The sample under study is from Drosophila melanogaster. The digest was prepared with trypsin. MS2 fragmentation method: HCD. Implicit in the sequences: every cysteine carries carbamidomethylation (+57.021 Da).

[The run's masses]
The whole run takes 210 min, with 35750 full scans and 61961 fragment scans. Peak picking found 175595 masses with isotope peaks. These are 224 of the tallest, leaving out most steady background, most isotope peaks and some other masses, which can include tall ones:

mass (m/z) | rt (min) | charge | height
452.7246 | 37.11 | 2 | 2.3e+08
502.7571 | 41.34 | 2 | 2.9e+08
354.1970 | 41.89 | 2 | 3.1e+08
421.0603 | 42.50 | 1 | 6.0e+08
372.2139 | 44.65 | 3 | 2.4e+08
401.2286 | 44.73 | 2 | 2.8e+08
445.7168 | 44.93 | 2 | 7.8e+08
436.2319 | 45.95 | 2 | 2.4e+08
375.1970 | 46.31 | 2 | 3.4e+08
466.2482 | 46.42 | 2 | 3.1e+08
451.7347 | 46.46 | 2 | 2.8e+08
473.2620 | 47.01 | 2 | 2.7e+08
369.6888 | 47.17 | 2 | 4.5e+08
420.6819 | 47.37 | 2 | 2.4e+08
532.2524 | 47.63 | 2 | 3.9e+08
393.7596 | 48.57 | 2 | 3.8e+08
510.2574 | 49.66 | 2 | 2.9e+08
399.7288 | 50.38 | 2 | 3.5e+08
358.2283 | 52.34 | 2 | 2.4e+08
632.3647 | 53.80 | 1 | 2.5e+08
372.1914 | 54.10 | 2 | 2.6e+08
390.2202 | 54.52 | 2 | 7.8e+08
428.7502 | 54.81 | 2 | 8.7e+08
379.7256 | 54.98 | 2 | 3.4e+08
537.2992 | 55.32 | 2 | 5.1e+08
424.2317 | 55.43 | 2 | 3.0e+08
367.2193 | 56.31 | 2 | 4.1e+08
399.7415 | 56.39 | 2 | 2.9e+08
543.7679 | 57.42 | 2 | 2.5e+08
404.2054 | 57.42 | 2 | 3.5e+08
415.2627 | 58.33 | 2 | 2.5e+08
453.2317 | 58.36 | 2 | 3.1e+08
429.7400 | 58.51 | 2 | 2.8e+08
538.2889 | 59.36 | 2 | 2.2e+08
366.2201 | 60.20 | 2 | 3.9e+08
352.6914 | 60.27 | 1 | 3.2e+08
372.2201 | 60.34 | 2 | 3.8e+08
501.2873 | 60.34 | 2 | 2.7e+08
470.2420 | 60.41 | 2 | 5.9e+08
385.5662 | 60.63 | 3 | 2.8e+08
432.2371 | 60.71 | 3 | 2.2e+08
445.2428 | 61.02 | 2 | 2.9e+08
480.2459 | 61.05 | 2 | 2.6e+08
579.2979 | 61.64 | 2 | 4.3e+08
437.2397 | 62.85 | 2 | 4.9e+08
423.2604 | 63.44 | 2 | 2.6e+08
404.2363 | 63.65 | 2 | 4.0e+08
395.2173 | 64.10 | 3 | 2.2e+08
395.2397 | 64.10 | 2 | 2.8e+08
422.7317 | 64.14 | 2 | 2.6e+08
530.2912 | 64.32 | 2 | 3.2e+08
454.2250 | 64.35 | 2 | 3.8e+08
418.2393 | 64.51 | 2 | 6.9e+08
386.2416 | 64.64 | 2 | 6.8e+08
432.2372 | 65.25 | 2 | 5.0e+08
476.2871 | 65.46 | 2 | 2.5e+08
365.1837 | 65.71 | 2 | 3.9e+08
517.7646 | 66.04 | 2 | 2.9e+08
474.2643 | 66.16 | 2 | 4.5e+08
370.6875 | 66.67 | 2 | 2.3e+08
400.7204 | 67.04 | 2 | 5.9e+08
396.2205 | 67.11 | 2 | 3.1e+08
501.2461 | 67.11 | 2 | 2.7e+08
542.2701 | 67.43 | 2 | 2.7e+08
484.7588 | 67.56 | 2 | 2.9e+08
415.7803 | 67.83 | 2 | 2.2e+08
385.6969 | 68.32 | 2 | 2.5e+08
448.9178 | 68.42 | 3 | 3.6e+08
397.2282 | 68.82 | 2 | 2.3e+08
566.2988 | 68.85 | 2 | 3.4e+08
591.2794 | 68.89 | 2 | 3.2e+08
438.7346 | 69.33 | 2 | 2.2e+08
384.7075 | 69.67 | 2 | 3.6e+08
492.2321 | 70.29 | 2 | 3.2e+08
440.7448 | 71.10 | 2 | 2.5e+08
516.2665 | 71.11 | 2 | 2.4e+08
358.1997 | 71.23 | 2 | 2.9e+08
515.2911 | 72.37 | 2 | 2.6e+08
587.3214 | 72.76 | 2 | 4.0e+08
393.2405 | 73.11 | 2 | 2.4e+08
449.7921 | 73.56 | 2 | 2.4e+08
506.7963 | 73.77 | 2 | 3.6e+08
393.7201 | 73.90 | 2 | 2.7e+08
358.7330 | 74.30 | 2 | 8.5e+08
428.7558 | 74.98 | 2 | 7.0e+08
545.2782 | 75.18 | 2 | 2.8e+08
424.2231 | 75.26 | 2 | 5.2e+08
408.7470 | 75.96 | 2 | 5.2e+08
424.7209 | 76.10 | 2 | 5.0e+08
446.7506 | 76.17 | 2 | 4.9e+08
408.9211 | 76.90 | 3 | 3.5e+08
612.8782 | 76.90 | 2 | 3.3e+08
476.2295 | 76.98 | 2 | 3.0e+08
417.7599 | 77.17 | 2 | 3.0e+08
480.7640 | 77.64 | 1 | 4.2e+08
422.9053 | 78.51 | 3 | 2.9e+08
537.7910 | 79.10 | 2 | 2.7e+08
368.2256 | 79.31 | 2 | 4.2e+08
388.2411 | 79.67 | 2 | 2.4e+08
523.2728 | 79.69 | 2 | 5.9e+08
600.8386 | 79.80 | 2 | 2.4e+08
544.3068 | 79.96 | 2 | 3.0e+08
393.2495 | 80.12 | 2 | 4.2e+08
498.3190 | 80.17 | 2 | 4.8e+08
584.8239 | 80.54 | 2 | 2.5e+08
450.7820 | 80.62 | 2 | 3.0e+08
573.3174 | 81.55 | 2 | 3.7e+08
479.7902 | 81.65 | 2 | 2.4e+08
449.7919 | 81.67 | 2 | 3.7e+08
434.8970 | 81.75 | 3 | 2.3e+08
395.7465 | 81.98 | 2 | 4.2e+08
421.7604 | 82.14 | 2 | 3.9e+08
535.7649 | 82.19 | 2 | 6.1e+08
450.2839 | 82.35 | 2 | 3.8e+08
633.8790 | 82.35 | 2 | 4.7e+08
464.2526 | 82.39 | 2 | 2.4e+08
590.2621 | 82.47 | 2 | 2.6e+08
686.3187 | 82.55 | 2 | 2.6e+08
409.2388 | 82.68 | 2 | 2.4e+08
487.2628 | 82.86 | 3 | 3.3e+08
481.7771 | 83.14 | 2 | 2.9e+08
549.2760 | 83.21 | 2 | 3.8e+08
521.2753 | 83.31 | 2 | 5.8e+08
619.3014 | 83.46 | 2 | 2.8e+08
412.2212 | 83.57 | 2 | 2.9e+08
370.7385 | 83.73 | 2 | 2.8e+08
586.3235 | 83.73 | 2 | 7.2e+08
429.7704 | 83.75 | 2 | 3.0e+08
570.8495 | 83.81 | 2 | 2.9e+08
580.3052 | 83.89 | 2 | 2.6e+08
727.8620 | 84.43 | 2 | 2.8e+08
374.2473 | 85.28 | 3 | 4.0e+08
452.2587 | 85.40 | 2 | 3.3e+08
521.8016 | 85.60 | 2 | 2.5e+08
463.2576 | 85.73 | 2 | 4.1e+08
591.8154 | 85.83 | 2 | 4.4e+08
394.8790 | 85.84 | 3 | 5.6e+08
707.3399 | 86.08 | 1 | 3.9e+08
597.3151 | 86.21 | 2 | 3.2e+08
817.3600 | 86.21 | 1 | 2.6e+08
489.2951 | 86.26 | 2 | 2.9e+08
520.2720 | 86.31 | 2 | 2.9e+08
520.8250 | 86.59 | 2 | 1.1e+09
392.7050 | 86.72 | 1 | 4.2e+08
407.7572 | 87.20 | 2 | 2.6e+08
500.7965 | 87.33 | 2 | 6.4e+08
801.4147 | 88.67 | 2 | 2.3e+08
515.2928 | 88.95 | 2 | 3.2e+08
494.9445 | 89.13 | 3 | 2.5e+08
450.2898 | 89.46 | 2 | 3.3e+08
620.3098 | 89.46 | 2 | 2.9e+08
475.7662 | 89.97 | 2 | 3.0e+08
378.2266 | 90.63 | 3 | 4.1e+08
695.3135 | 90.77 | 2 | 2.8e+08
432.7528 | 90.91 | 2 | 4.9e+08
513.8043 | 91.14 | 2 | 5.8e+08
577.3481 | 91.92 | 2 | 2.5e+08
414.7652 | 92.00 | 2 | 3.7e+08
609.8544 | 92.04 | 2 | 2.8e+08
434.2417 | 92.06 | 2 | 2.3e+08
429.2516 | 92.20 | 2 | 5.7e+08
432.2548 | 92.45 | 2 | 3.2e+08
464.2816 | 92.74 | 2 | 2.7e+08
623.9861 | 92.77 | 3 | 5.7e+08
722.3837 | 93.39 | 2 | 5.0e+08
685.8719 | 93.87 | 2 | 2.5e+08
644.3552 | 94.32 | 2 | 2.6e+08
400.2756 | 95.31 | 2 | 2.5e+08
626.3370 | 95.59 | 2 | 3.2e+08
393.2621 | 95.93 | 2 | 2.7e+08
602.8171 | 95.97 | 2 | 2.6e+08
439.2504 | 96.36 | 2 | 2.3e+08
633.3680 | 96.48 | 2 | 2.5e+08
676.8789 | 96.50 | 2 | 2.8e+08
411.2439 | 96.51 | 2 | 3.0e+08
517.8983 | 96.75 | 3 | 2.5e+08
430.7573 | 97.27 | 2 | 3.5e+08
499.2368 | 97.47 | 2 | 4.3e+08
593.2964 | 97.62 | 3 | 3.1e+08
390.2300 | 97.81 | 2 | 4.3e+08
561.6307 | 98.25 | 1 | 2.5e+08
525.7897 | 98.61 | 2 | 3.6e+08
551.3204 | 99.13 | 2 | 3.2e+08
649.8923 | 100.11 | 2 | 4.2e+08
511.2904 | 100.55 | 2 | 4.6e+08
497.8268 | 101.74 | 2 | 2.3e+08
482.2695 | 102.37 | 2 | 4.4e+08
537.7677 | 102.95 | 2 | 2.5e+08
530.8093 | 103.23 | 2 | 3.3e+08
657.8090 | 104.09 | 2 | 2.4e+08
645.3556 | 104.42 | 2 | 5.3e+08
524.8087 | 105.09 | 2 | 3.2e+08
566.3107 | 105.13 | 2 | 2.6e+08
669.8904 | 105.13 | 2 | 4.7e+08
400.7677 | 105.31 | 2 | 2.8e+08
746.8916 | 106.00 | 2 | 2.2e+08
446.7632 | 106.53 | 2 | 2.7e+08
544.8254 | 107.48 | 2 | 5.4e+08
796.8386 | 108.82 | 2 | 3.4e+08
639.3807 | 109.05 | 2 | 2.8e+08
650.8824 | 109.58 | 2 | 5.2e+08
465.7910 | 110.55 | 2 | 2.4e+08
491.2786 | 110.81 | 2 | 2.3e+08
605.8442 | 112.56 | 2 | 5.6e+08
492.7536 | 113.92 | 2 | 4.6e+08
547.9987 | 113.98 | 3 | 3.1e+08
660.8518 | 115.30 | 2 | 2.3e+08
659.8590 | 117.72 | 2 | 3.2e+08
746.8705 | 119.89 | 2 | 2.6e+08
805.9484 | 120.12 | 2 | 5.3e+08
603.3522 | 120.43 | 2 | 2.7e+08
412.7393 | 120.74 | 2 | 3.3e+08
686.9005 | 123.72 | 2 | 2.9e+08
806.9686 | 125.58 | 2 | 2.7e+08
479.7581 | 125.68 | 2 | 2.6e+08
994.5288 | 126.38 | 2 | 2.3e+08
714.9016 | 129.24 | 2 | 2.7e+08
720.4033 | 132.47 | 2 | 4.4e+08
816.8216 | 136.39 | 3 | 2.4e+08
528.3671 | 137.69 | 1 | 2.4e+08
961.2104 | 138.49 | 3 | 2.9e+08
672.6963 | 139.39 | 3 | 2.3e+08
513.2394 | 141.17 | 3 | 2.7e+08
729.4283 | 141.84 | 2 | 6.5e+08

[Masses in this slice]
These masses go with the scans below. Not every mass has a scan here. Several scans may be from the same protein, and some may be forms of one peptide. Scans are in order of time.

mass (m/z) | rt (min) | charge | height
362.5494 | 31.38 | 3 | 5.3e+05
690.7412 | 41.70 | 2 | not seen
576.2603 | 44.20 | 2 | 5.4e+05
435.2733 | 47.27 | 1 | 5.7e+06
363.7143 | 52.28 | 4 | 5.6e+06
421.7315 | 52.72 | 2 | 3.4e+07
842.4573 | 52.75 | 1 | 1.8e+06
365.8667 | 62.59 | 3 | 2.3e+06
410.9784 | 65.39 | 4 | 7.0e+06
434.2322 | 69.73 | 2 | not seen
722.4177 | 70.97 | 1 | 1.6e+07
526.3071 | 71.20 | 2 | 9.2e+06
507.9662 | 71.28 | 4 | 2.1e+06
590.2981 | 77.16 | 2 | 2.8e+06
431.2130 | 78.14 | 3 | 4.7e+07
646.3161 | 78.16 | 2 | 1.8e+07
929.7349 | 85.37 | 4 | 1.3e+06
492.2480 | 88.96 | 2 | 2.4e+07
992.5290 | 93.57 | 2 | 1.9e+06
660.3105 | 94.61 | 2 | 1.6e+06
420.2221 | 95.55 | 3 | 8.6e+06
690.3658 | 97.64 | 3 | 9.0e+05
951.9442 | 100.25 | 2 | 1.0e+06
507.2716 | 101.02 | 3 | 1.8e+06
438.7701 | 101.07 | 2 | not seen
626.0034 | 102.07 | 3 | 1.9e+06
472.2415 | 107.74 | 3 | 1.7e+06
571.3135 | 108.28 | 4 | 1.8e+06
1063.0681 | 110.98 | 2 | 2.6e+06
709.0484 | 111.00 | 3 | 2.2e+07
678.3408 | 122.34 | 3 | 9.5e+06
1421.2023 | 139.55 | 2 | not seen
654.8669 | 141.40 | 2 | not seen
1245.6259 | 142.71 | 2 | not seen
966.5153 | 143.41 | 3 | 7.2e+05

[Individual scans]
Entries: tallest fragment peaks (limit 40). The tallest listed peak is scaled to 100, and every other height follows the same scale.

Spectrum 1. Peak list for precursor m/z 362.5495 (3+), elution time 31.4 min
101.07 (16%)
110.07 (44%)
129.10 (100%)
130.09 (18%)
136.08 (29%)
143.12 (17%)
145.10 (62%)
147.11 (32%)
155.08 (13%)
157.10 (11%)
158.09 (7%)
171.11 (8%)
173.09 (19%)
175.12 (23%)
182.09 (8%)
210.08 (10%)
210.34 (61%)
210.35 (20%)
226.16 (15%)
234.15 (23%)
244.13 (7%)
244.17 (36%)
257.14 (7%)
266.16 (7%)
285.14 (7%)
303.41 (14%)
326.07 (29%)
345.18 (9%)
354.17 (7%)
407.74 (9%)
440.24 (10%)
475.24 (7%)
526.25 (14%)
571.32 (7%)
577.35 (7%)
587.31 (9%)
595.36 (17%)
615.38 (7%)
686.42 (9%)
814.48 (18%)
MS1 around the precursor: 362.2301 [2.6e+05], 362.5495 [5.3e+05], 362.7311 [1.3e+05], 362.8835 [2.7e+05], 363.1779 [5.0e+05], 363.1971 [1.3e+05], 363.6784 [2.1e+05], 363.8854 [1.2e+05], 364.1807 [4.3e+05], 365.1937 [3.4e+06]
Match: TAVGAADKKPK
Match confidence: 99%
Annotation:
  129.10 y1-18
  130.09 y1-17
  145.10 a2
  147.11 y1
  155.08 b2-18
  173.09 b2
  226.16 y2-18
  244.17 y2
  407.74 y8^2
  615.38 y5
  686.42 y6
  814.48 y8

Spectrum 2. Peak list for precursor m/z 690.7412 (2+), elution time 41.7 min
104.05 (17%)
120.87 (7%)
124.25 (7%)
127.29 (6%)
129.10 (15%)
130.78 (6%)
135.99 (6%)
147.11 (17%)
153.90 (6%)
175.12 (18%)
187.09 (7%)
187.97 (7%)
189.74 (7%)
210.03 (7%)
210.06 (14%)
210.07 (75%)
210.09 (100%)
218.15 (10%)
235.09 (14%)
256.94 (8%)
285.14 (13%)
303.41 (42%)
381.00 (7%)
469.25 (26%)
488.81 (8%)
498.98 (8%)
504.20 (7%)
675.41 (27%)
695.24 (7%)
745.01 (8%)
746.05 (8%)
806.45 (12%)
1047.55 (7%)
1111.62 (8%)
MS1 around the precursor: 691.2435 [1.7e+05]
Match: unidentified

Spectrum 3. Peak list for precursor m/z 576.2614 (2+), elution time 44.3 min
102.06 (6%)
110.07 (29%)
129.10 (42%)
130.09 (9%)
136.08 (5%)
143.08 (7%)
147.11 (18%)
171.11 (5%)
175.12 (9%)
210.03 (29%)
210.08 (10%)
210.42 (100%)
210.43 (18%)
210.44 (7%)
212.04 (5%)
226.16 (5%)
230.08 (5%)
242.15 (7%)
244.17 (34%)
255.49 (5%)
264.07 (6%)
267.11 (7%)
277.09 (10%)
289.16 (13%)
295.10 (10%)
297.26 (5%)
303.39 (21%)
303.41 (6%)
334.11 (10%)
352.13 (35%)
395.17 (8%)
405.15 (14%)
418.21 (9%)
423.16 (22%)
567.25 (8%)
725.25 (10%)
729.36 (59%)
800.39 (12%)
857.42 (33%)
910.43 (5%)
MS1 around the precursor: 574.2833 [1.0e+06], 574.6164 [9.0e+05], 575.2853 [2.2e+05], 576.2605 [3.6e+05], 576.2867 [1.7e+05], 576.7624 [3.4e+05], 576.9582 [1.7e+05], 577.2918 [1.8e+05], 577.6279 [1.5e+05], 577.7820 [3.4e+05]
Match: no confident match

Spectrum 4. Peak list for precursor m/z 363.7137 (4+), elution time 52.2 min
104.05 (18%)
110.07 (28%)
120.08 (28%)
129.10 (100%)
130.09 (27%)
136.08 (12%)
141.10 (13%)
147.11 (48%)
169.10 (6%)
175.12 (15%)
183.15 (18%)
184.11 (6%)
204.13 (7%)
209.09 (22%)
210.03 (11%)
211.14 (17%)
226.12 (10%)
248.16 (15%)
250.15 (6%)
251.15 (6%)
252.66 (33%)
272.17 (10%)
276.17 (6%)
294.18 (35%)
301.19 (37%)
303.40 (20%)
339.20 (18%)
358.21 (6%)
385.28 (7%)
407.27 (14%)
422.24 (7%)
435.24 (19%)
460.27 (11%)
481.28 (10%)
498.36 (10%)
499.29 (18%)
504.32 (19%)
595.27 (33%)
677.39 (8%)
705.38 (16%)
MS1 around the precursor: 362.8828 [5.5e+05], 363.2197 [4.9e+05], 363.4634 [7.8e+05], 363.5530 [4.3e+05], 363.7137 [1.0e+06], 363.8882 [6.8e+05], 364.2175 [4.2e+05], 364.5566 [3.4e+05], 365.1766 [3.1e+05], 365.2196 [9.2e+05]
Match: NKPLRNSHPLFK with an M+1 precursor
Match confidence: 80%
Annotation:
  110.07 Imm-H
  120.08 Imm-F
  129.10 y1-18
  130.09 y1-17
  147.11 y1
  204.13 y3^2
  226.12 b2-17
  252.66 y4^2
  276.17 y2-18
  294.18 y2
  358.21 internal PLF
  407.27 y3
  435.24 internal SHPL
  504.32 y4
  705.38 internal PLRNSH

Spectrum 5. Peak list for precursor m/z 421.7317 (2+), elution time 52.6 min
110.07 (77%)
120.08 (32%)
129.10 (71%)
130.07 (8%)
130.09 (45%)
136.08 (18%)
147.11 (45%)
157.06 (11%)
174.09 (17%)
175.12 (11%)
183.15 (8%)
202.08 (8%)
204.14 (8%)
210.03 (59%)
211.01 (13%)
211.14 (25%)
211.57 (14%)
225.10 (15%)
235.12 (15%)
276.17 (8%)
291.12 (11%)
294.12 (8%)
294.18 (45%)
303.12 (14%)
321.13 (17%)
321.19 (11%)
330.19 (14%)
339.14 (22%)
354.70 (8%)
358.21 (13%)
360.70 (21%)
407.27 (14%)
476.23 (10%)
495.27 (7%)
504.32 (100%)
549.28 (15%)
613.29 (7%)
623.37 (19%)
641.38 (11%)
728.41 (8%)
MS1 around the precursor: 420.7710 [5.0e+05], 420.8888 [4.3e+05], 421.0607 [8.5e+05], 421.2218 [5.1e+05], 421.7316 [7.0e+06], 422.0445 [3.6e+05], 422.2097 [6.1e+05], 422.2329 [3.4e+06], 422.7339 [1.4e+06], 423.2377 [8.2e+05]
Match: NSHPLFK
Match confidence: 99%
Annotation:
  110.07 Imm-H
  120.08 Imm-F
  129.10 y1-18
  130.09 y1-17
  147.11 y1
  174.09 a2
  183.15 internal PL-28
  202.08 b2
  211.14 internal PL
  225.10 internal SH
  235.12 internal HP
  276.17 y2-18
  294.18 y2
  321.13 b3-18
  321.19 y5^2
  339.14 b3
  358.21 internal PLF
  407.27 y3
  495.27 internal HPLF
  504.32 y4
  549.28 b5
  641.38 y5
  728.41 y6

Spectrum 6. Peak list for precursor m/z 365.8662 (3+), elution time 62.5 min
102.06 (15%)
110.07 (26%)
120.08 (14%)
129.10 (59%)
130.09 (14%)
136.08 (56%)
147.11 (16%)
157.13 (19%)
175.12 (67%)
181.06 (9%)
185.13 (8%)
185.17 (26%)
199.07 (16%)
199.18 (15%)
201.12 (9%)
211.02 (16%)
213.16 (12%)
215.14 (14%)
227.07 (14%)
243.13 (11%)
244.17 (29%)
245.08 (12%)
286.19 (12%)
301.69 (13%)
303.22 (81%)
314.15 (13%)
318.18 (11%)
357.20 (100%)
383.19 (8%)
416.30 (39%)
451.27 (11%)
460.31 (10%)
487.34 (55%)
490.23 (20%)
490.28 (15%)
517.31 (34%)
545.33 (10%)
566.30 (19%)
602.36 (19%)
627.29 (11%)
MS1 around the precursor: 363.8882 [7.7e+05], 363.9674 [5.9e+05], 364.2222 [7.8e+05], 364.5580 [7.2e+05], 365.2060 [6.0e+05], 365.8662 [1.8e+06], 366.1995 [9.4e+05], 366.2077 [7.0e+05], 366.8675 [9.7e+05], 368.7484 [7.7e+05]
Match: LLELHGDGGGK
Match confidence: 90%
Annotation:
  102.06 Imm-E
  110.07 Imm-H
  129.10 y1-18
  130.09 y1-17
  147.11 y1
  199.18 a2
  314.15 y7^2
  318.18 y4
  490.23 y6
  627.29 y7

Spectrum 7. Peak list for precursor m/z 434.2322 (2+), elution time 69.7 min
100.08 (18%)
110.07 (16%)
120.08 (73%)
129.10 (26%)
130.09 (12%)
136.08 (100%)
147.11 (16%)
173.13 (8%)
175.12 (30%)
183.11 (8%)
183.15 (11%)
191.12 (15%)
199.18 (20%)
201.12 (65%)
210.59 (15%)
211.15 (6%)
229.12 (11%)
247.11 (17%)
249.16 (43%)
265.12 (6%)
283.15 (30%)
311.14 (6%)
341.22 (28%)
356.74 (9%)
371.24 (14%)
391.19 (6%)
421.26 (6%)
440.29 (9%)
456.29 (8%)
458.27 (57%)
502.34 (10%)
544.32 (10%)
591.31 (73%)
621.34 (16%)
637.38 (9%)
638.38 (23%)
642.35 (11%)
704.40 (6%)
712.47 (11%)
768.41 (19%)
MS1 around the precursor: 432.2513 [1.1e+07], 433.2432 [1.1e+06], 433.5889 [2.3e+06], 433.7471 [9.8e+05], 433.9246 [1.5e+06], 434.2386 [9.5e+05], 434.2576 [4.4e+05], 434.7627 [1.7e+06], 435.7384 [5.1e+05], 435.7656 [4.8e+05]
Match: YISITDR
Match confidence: 95%
Annotation:
  136.08 Imm-Y
  175.12 y1
  249.16 a2
  391.19 y3
  591.31 y5
  704.40 y6

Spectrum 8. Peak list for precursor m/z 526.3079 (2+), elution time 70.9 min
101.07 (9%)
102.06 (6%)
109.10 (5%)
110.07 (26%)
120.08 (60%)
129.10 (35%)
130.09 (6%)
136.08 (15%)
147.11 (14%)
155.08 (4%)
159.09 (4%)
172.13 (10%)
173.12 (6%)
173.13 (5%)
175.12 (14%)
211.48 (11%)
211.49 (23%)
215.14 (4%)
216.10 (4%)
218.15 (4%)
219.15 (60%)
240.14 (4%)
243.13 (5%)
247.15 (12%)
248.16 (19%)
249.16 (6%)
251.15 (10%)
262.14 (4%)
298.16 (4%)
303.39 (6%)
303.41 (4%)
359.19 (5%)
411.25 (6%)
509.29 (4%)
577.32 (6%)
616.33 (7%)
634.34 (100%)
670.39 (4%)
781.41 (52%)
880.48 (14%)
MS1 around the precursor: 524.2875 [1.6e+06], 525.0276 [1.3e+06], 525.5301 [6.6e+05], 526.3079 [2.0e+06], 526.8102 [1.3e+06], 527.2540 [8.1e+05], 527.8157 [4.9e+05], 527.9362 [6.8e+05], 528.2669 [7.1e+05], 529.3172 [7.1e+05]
Match: no peptide assigned

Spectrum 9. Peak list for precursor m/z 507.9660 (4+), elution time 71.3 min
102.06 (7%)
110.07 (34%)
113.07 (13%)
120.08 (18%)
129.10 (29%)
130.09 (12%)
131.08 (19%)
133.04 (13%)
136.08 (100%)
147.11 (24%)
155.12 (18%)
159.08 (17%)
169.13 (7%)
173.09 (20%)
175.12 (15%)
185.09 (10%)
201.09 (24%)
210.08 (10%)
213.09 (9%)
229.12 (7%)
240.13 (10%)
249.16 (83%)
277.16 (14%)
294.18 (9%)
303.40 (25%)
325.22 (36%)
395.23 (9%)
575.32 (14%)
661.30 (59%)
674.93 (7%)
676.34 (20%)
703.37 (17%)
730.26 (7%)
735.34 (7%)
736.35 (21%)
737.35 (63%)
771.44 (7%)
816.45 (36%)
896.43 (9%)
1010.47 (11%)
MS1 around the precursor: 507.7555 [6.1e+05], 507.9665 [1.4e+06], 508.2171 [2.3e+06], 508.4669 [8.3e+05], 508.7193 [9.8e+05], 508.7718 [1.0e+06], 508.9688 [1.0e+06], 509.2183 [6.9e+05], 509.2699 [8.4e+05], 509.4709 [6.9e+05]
Match: GTPDGYCHMNGYGSHTFK
Match confidence: 90%
Annotation:
  110.07 Imm-H
  120.08 Imm-F
  129.10 y1-18
  130.09 y1-17
  131.08 a2
  133.04 Imm-C(cam)
  136.08 Imm-Y
  147.11 y1
  159.08 b2
  277.16 y2-17
  294.18 y2
  395.23 y3
  676.34 y6
  730.26 internal PDGYCH
  896.43 y8
  1010.47 y9

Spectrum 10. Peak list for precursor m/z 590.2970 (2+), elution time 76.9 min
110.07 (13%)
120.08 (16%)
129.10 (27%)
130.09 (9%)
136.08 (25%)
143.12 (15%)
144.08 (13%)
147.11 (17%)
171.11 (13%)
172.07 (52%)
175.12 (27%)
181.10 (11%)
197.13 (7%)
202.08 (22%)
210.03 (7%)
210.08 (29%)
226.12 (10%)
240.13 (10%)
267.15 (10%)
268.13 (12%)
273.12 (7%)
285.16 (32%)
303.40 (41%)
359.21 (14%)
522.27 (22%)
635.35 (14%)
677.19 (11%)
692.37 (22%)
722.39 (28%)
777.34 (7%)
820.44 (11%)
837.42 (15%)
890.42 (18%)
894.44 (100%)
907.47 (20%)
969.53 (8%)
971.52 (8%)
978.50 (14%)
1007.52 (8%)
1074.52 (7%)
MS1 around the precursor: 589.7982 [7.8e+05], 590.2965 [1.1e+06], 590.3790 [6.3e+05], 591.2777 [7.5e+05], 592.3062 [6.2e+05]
Match: SNASQFLQER
Match confidence: 99%
Annotation:
  120.08 Imm-F
  175.12 y1
  202.08 b2
  273.12 b3
  692.37 y5
  820.44 y6
  907.47 y7
  978.50 y8

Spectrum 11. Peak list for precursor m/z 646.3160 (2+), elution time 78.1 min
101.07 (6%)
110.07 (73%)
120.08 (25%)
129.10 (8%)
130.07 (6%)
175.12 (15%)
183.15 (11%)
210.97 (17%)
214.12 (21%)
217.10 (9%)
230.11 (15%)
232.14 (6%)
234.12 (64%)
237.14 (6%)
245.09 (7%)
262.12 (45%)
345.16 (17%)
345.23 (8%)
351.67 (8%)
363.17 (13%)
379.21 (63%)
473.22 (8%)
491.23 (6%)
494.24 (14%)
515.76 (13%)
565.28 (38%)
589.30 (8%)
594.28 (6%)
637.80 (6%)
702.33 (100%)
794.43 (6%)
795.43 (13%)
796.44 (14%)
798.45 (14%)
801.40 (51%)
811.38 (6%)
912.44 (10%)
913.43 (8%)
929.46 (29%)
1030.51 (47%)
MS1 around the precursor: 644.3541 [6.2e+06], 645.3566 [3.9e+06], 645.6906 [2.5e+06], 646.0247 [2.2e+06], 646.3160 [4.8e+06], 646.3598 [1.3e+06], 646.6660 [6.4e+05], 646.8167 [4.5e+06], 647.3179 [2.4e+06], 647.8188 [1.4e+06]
Match: NFTQVHADFGR
Match confidence: 99%
Annotation:
  101.07 Imm-Q
  110.07 Imm-H
  120.08 Imm-F
  175.12 y1
  230.11 internal TQ
  232.14 y2
  234.12 a2
  237.14 internal VH
  245.09 b2-17
  262.12 b2
  345.16 b3-18
  351.67 y6^2
  363.17 b3
  379.21 y3
  473.22 b4-18
  491.23 b4
  494.24 y4
  515.76 y9^2
  565.28 y5
  589.30 y10^2
  637.80 precursor-17^2
  702.33 y6
  801.40 y7
  912.44 y8-17
  929.46 y8
  1030.51 y9

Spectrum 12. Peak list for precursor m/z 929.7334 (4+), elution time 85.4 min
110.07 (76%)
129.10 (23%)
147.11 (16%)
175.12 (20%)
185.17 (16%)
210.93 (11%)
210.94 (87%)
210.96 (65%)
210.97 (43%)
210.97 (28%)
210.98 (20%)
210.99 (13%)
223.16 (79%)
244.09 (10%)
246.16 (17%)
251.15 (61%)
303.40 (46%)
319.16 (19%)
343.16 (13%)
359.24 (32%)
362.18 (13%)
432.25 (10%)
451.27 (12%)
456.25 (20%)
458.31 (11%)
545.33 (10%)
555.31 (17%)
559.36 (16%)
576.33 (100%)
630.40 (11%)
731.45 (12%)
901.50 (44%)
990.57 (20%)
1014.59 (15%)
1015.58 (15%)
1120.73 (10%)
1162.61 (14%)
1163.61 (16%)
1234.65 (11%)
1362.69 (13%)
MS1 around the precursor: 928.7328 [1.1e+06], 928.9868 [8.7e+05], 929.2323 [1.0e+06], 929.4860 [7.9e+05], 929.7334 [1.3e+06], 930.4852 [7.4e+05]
Match: none found

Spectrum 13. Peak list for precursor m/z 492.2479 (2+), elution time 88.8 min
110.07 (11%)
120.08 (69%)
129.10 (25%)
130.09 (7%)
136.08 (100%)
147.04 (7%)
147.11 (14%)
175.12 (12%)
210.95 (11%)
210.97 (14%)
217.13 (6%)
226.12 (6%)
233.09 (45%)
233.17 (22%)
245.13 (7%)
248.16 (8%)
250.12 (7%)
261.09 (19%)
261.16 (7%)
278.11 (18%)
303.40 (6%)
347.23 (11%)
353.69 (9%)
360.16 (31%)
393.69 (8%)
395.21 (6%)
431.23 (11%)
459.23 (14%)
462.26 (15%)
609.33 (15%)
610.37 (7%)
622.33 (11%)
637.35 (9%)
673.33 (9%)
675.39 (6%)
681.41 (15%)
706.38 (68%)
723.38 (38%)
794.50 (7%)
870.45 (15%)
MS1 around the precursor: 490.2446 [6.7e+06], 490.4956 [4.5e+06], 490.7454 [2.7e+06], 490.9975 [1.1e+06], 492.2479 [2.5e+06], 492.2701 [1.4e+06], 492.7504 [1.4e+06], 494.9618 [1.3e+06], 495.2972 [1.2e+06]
Match: YNPFDVTK
Match confidence: 99%
Annotation:
  120.08 Imm-F
  129.10 y1-18
  130.09 y1-17
  136.08 Imm-Y
  147.11 y1
  217.13 internal PF-28
  245.13 internal PF
  248.16 y2
  250.12 a2
  261.09 b2-17
  278.11 b2
  347.23 y3
  353.69 y6^2
  360.16 internal PFD
  459.23 internal PFDV
  462.26 y4
  609.33 y5
  706.38 y6
Further peaks fit a co-eluting peptide: IFTNLYGR, 2+, precursor 492.27. Ions: y1 175.12, b2 261.16, y3 395.21, y5 622.33, y6 723.38, y7 870.45

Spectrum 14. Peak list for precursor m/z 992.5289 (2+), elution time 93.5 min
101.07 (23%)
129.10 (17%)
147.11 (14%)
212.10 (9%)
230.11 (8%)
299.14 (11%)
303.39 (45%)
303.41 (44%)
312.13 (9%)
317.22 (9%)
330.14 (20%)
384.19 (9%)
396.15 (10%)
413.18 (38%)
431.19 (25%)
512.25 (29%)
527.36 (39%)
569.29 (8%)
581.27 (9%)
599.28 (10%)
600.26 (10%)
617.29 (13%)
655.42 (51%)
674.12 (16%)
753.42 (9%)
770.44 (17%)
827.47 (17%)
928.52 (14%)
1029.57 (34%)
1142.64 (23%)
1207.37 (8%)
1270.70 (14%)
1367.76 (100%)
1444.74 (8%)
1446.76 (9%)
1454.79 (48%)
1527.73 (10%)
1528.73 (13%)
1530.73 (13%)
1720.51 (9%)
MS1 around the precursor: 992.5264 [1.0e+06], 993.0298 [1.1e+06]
Match: NSQTVSPGAITTGN[+0.9840]GAPIGIK
Match confidence: 99%
Annotation:
  101.07 Imm-Q
  129.10 y1-18
  147.11 y1
  212.10 internal QT-18
  230.11 internal QT
  312.13 b3-18
  317.22 y3
  330.14 b3
  413.18 b4-18
  431.19 b4
  512.25 b5-18
  527.36 y5
  599.28 b6-18
  600.26 b6-17
  617.29 b6
  655.42 y7
  753.42 y8-17
  770.44 y8
  827.47 y9
  928.52 y10
  1029.57 y11
  1142.64 y12
  1270.70 y14
  1367.76 y15
  1454.79 y16

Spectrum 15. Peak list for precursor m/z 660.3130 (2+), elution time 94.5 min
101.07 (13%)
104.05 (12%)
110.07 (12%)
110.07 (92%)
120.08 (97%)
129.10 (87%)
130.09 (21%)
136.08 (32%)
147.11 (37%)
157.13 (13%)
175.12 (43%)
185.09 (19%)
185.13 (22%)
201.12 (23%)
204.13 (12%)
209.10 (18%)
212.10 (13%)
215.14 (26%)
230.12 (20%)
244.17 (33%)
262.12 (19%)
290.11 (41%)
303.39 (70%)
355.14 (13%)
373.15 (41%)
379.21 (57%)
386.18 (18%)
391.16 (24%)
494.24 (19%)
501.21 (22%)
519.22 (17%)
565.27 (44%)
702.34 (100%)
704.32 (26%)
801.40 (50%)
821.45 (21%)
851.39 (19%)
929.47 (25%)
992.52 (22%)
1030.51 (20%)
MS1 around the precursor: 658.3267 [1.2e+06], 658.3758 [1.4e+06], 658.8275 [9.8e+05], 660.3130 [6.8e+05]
Compared with scan 11, the neutral mass is about 27.99 Da heavier. Shared peaks include scan 11's y1, y3, y4, y5, y6, y7, y8 and y9. Moved by the same mass: scan 11's b2 to 290.11, b3 to 391.16, b4 to 519.22.
Match: [+27.9949]-NFTQVHADFGR
Match confidence: 90%
Annotation:
  101.07 Imm-Q
  110.07 Imm-H
  120.08 Imm-F
  175.12 y1
  209.10 internal HA
  212.10 internal TQ-18
  230.12 internal TQ
  262.12 a2
  290.11 b2
  373.15 b3-18
  379.21 y3
  391.16 b3
  494.24 y4
  501.21 b4-18
  519.22 b4
  565.27 y5
  702.34 y6
  801.40 y7
  929.47 y8
  1030.51 y9

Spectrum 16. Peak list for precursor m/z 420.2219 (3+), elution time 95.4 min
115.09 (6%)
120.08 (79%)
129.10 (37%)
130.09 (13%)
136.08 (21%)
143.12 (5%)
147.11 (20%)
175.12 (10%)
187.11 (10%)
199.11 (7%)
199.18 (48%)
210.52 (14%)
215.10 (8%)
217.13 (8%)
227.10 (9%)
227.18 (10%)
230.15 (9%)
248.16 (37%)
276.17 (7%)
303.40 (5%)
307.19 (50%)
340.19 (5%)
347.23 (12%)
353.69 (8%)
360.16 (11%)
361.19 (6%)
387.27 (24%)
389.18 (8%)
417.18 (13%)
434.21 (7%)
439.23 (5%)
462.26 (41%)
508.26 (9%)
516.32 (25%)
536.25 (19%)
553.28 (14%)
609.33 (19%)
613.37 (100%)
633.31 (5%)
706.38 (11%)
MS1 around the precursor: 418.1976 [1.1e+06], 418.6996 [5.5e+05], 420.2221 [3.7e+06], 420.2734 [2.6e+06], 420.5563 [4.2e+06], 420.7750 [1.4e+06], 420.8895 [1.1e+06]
Compared with scan 13, the neutral mass is about 275.16 Da heavier. Shared peaks include scan 13's y1, y2, y3, y4, y5, y6 and y6^2. Moved by the same mass: that scan's b2 to 553.28 (b4 here).
Match: FKYNPFDVTK
Match confidence: 99%
Annotation:
  120.08 Imm-F
  129.10 y1-18
  130.09 y1-17
  136.08 Imm-Y
  147.11 y1
  187.11 internal DV-28
  215.10 internal DV
  230.15 y2-18
  248.16 y2
  276.17 b2
  347.23 y3
  353.69 y6^2
  360.16 internal PFD
  439.23 b3
  462.26 y4
  536.25 b4-17
  553.28 b4
  609.33 y5
  633.31 b5-17
  706.38 y6

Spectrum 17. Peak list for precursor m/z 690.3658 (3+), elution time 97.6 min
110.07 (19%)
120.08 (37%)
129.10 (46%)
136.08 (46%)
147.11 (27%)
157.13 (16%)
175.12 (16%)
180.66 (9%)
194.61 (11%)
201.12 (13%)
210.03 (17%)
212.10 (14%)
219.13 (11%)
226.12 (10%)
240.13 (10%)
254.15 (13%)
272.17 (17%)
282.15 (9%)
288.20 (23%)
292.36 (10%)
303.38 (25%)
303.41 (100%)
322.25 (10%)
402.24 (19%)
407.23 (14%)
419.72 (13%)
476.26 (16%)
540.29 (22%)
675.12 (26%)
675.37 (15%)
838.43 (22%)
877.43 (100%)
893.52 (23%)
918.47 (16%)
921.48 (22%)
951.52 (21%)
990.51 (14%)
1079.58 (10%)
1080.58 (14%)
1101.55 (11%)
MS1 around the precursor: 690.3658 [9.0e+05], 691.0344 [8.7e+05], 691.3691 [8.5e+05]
Match: HRLGPNYLQIPVNCPYK
Match confidence: 90%
Annotation:
  110.07 Imm-H
  129.10 y1-18
  136.08 Imm-Y
  147.11 y1
  407.23 y3
  419.72 b7^2
  476.26 b8^2
  540.29 b9^2
  675.37 b6
  838.43 b7
  877.43 y7
  951.52 b8
  990.51 y8
  1079.58 b9
  1101.55 y9-17

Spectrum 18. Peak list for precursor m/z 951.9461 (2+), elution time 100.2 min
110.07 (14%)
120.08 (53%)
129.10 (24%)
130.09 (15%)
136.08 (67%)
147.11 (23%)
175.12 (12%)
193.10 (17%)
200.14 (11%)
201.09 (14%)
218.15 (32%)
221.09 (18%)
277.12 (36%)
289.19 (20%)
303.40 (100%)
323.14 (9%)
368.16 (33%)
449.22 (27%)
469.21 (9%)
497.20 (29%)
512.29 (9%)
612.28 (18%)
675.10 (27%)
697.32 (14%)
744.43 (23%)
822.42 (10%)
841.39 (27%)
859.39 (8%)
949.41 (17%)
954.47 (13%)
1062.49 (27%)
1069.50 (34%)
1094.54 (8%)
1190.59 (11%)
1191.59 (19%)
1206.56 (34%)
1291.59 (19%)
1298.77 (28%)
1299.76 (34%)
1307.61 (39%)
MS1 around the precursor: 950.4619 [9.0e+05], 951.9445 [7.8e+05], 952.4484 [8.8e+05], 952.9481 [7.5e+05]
Match: GYFEVTHDITQYCAAK
Match confidence: 99%
Annotation:
  110.07 Imm-H
  120.08 Imm-F
  129.10 y1-18
  130.09 y1-17
  136.08 Imm-Y
  147.11 y1
  193.10 a2
  200.14 y2-18
  218.15 y2
  221.09 b2
  277.12 internal FE
  289.19 y3
  368.16 b3
  449.22 y4
  469.21 a4
  497.20 b4
  612.28 y5
  697.32 b6
  841.39 y7
  949.41 b8
  954.47 y8
  1062.49 b9
  1069.50 y9
  1206.56 y10
  1291.59 b11
  1307.61 y11

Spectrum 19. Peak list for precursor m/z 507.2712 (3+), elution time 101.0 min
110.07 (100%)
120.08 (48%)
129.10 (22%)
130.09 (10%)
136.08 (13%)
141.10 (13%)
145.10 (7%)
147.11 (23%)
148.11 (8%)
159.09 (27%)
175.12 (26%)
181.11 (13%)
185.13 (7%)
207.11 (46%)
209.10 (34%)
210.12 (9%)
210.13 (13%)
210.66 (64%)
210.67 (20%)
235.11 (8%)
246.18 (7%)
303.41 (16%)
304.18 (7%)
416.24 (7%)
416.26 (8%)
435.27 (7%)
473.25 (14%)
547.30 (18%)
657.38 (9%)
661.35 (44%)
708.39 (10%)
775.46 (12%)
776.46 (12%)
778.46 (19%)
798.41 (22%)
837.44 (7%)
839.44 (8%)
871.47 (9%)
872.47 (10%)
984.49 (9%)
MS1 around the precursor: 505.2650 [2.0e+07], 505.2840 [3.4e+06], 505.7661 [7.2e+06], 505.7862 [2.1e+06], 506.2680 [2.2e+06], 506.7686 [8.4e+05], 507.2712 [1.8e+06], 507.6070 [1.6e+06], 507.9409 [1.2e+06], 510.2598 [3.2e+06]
Match: HALLTWHNMLQR
Match confidence: 99%
Annotation:
  110.07 Imm-H
  159.09 Imm-W
  175.12 y1
  181.11 a2
  185.13 internal AL
  209.10 b2
  304.18 b3-18
  416.26 y3
  435.27 b4
  547.30 y4
  661.35 y5
  798.41 y6
  984.49 y7

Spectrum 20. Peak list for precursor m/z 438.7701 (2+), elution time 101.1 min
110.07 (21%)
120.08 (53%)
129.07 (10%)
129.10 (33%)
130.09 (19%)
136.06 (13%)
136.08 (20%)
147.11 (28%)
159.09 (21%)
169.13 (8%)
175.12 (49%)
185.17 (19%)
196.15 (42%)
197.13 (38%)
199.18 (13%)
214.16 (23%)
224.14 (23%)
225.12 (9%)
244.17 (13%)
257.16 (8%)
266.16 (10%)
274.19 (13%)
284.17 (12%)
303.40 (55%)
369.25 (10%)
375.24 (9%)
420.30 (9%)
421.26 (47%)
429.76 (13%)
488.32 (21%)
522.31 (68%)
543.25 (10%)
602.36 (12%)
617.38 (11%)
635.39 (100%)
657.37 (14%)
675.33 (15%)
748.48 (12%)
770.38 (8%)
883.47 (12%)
Match: QLLTFVR
Match confidence: 99%
Annotation:
  120.08 Imm-F
  175.12 y1
  214.16 a2
  224.14 b2-18
  225.12 b2-17
  257.16 y2-17
  274.19 y2
  421.26 y3
  429.76 precursor-18^2
  522.31 y4
  617.38 y5-18
  635.39 y5
  748.48 y6

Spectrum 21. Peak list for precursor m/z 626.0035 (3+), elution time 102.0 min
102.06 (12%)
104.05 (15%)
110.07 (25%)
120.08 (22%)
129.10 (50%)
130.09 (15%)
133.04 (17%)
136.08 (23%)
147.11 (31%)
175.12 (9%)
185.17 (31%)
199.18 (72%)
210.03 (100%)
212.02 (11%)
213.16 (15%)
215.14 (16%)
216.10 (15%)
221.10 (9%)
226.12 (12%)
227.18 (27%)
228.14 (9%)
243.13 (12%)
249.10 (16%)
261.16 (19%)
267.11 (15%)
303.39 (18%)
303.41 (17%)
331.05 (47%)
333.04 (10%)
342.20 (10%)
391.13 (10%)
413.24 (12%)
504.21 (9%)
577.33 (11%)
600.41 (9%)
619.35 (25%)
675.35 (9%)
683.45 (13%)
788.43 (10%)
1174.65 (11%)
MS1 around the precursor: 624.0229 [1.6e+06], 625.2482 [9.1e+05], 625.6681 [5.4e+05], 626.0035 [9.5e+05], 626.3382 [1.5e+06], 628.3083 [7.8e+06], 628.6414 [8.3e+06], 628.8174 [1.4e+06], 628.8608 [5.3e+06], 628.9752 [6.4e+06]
Match: LLNTMEGEQLKPEFVK
Match confidence: 90%
Annotation:
  102.06 Imm-E
  104.05 Imm-M
  120.08 Imm-F
  129.10 y1-18
  130.09 y1-17
  147.11 y1
  199.18 a2
  227.18 b2
  619.35 y5
  1174.65 y10

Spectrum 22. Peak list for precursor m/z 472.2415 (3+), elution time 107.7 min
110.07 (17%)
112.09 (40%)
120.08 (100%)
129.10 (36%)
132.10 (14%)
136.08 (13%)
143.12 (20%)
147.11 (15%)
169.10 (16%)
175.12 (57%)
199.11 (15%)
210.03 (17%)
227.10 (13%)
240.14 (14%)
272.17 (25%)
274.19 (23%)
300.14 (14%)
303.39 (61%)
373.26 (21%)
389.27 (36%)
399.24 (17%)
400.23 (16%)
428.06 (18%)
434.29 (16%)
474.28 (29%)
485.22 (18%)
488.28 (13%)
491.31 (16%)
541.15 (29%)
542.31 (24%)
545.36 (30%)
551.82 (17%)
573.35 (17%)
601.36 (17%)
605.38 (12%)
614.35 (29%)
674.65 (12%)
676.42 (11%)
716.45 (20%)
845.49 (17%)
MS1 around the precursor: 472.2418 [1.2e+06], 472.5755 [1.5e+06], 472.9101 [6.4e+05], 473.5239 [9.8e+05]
Match: no confident match

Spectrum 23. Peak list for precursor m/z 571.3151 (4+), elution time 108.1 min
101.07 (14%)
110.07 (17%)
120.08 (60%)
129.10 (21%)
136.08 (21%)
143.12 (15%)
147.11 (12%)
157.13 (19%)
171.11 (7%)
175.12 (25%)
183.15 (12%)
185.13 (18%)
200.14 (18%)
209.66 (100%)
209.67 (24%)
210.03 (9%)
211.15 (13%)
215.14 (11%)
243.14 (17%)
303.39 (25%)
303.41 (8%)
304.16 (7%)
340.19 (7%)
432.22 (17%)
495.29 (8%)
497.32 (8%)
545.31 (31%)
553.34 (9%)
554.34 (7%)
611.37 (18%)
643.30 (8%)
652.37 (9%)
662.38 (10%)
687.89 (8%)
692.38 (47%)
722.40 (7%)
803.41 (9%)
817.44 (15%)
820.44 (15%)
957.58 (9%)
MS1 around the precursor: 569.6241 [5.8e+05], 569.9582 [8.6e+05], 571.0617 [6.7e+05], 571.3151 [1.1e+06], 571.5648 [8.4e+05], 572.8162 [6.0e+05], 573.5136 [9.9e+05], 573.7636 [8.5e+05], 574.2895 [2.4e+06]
Match: RLVQNIAGHLSNASQFLQER with an M+1 precursor
Match confidence: 99%
Annotation:
  101.07 Imm-Q
  110.07 Imm-H
  120.08 Imm-F
  175.12 y1
  304.16 y2
  432.22 y3
  495.29 b9^2
  497.32 b4
  545.31 y4
  611.37 b5
  652.37 b12^2
  687.89 b13^2
  692.38 y5
  722.40 b14-18^2
  803.41 y6-17
  820.44 y6

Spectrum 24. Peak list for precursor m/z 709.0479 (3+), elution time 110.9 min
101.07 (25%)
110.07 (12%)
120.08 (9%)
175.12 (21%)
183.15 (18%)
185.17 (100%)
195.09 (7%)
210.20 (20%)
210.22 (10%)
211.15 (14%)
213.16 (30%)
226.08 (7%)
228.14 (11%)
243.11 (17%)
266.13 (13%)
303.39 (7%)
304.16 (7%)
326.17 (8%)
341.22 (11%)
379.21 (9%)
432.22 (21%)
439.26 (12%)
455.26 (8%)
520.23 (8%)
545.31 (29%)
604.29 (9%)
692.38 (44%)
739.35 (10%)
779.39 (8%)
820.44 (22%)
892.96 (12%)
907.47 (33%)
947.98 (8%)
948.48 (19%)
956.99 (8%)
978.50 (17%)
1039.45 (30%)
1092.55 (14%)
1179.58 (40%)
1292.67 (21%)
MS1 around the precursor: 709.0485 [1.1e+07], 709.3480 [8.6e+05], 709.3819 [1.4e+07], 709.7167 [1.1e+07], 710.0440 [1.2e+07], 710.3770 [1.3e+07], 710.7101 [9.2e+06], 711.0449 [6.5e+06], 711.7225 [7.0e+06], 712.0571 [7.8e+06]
Against scan 10, the neutral mass is about 945.54 Da heavier. The peaks in common include scan 10's y1, y5, y6, y7 and y8.
Match: LVQNIAGHLSNASQFLQER
Match confidence: 99%
Annotation:
  101.07 Imm-Q
  110.07 Imm-H
  120.08 Imm-F
  175.12 y1
  185.17 a2
  195.09 internal GH
  213.16 b2
  228.14 internal VQ
  243.11 internal QN
  266.13 internal AGH
  304.16 y2
  341.22 b3
  379.21 internal IAGH
  432.22 y3
  455.26 b4
  545.31 y4
  692.38 y5
  779.39 y14^2
  820.44 y6
  892.96 y16^2
  907.47 y7
  947.98 y17-18^2
  948.48 y17-17^2
  956.99 y17^2
  978.50 y8
  1092.55 y9
  1179.58 y10
  1292.67 y11

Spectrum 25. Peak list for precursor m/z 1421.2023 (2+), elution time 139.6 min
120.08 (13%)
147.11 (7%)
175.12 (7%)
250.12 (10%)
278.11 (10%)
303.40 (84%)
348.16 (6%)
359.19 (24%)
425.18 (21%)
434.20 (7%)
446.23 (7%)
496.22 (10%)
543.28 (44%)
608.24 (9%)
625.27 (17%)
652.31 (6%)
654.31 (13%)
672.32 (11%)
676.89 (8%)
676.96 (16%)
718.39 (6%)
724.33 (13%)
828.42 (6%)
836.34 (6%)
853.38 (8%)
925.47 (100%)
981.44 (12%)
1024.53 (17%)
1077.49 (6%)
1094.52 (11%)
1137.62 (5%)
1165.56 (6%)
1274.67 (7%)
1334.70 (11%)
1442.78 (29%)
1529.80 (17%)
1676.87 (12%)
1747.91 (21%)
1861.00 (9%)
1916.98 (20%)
Match: NYFAEVEQIAFSPAHLVPGVEPSPDK
Match confidence: 90%
Annotation:
  120.08 Imm-F
  147.11 y1
  250.12 a2
  278.11 b2
  348.16 internal FAE
  359.19 y3
  425.18 b3
  446.23 y4
  496.22 b4
  543.28 y5
  608.24 b5-17
  625.27 b5
  654.31 y6-18
  672.32 y6
  724.33 b6
  828.42 y8
  836.34 b7-17
  853.38 b7
  925.47 y9
  981.44 b8
  1024.53 y10
  1077.49 b9-17
  1094.52 b9
  1137.62 y11
  1165.56 b10
  1274.67 y12
  1442.78 y14
  1529.80 y15
  1676.87 y16
  1747.91 y17
  1861.00 y18
  1916.98 b17

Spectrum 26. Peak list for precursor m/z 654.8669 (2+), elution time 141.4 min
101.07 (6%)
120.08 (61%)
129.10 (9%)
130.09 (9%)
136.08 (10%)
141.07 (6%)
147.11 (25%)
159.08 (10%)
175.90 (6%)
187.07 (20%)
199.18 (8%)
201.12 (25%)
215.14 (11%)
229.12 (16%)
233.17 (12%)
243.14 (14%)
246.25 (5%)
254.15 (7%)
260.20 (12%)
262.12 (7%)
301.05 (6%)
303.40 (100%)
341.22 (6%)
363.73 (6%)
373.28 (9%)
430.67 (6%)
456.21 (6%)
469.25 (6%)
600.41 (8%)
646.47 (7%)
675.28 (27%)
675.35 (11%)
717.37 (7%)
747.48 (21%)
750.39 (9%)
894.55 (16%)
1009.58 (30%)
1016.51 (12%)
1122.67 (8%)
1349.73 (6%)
Match: ADIDFFNILIK
Match confidence: 99%
Annotation:
  120.08 Imm-F
  129.10 y1-18
  130.09 y1-17
  147.11 y1
  159.08 a2
  187.07 b2
  260.20 y2
  341.22 internal NIL
  373.28 y3
  600.41 y5
  747.48 y6
  894.55 y7
  1009.58 y8
  1122.67 y9

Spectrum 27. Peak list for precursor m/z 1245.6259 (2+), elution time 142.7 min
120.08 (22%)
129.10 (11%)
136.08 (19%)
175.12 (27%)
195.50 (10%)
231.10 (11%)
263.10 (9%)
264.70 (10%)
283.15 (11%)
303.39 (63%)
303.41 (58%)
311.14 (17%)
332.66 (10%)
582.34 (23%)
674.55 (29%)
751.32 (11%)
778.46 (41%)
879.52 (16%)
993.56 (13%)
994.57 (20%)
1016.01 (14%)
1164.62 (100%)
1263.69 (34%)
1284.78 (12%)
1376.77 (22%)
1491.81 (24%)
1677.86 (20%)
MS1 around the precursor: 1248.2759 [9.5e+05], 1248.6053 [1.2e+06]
Match: FYTEDGVWDLVGNNTPVFFIR with an M+1 precursor
Match confidence: 99%
Annotation:
  120.08 Imm-F
  136.08 Imm-Y
  175.12 y1
  231.10 internal TE
  283.15 a2
  311.14 b2
  582.34 y4
  778.46 y6
  879.52 y7
  993.56 y8
  994.57 y8 13C
  1164.62 y10
  1263.69 y11
  1376.77 y12
  1491.81 y13
  1677.86 y14

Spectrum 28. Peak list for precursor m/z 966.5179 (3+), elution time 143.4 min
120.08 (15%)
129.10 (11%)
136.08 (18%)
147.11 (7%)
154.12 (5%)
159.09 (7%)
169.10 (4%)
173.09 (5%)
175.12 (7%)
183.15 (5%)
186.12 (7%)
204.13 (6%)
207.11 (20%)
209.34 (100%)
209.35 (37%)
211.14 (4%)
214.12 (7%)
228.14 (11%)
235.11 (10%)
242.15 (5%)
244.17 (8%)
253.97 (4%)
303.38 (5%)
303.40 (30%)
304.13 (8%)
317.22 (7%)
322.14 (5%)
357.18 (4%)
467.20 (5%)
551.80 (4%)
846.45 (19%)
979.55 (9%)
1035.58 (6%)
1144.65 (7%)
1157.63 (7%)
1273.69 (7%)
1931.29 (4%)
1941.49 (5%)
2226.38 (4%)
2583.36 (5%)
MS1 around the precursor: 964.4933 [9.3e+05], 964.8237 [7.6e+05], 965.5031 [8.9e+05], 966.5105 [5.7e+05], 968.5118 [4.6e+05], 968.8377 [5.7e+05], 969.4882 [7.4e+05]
Match: SFSYVNEIIQLSLEEGLKPNEAFLR with an M+1 precursor
Match confidence: 80%
Also possible: SFSYVN[+0.9840]EIIQLSLEEGLKPNEAFLR (10%)
Annotation, taking the likeliest candidate:
  120.08 Imm-F
  136.08 Imm-Y
  175.12 y1
  207.11 a2
  235.11 b2
  304.13 b3-18
  322.14 b3
  357.18 internal NEI
  467.20 b4-18
  846.45 y7
  1035.58 y18^2
  1144.65 y10
  1273.69 y11

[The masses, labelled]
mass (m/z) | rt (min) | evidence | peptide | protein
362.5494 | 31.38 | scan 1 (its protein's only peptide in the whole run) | TAVGAADKKPK | His1 (rests on one peptide)
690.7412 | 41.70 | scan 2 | not assigned | -
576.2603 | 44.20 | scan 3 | not assigned | -
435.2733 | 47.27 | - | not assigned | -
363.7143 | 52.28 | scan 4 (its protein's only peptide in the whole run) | NKPLRNSHPLFK with an M+1 precursor (uncertain) | mt:Cyt-b, if the peptide is right (rests on one peptide)
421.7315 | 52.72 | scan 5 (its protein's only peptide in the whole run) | NSHPLFK | mt:Cyt-b (rests on one peptide)
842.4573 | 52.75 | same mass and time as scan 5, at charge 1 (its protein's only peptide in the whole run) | NSHPLFK | mt:Cyt-b (rests on one peptide)
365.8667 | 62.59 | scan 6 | LLELHGDGGGK | RpS3A
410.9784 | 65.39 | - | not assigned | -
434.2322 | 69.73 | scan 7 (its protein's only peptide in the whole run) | YISITDR | LP09219p (Q8INX6) (rests on one peptide)
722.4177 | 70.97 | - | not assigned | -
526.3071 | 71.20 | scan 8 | not assigned | -
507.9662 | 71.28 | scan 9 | GTPDGYCHMNGYGSHTFK | Cat
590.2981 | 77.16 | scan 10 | SNASQFLQER | Cat
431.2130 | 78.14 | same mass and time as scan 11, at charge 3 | NFTQVHADFGR | Cat
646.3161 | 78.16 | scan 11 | NFTQVHADFGR | Cat
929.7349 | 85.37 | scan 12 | not assigned | -
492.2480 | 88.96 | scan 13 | YNPFDVTK | Cat
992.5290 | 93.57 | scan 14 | NSQTVSPGAITTGN[+0.9840]GAPIGIK | Cat
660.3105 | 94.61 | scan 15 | [+27.9949]-NFTQVHADFGR | Cat
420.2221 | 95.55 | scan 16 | FKYNPFDVTK | Cat
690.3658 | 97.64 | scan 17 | HRLGPNYLQIPVNCPYK | Cat
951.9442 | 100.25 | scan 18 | GYFEVTHDITQYCAAK | Cat
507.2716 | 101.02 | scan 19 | HALLTWHNMLQR | RE45108p (Q9VRJ7)
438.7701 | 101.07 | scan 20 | QLLTFVR | RE45108p (Q9VRJ7)
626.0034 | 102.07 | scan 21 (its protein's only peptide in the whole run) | LLNTMEGEQLKPEFVK | GstD2 (rests on one peptide)
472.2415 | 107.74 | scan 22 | not assigned | -
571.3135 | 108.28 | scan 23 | RLVQNIAGHLSNASQFLQER with an M+1 precursor | Cat
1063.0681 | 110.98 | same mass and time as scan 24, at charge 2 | LVQNIAGHLSNASQFLQER | Cat
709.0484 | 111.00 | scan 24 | LVQNIAGHLSNASQFLQER | Cat
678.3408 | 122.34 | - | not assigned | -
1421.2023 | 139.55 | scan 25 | NYFAEVEQIAFSPAHLVPGVEPSPDK | Cat
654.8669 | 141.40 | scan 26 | ADIDFFNILIK | RE45108p (Q9VRJ7)
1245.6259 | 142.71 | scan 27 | FYTEDGVWDLVGNNTPVFFIR with an M+1 precursor | Cat
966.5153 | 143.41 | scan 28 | SFSYVNEIIQLSLEEGLKPNEAFLR with an M+1 precursor (uncertain) | RE45108p (Q9VRJ7)

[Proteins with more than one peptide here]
- Scans 9, 10, 11, 13, 14, 15, 16, 17, 18, 23, 24, 25 and 27: 12 peptides of Catalase (Cat, P17336). These scans cover residues 16-36, 81-96, 134-154, 202-219, 290-299, 322-347, 362-378, 459-478 and 482-492 of its 506 residues.
- Scans 19, 20, 26 and 28: 4 peptides of RE45108p (Dmel\CG4611, Q9VRJ7). These scans cover residues 313-324, 471-477, 483-493 and 567-591 of its 703 residues.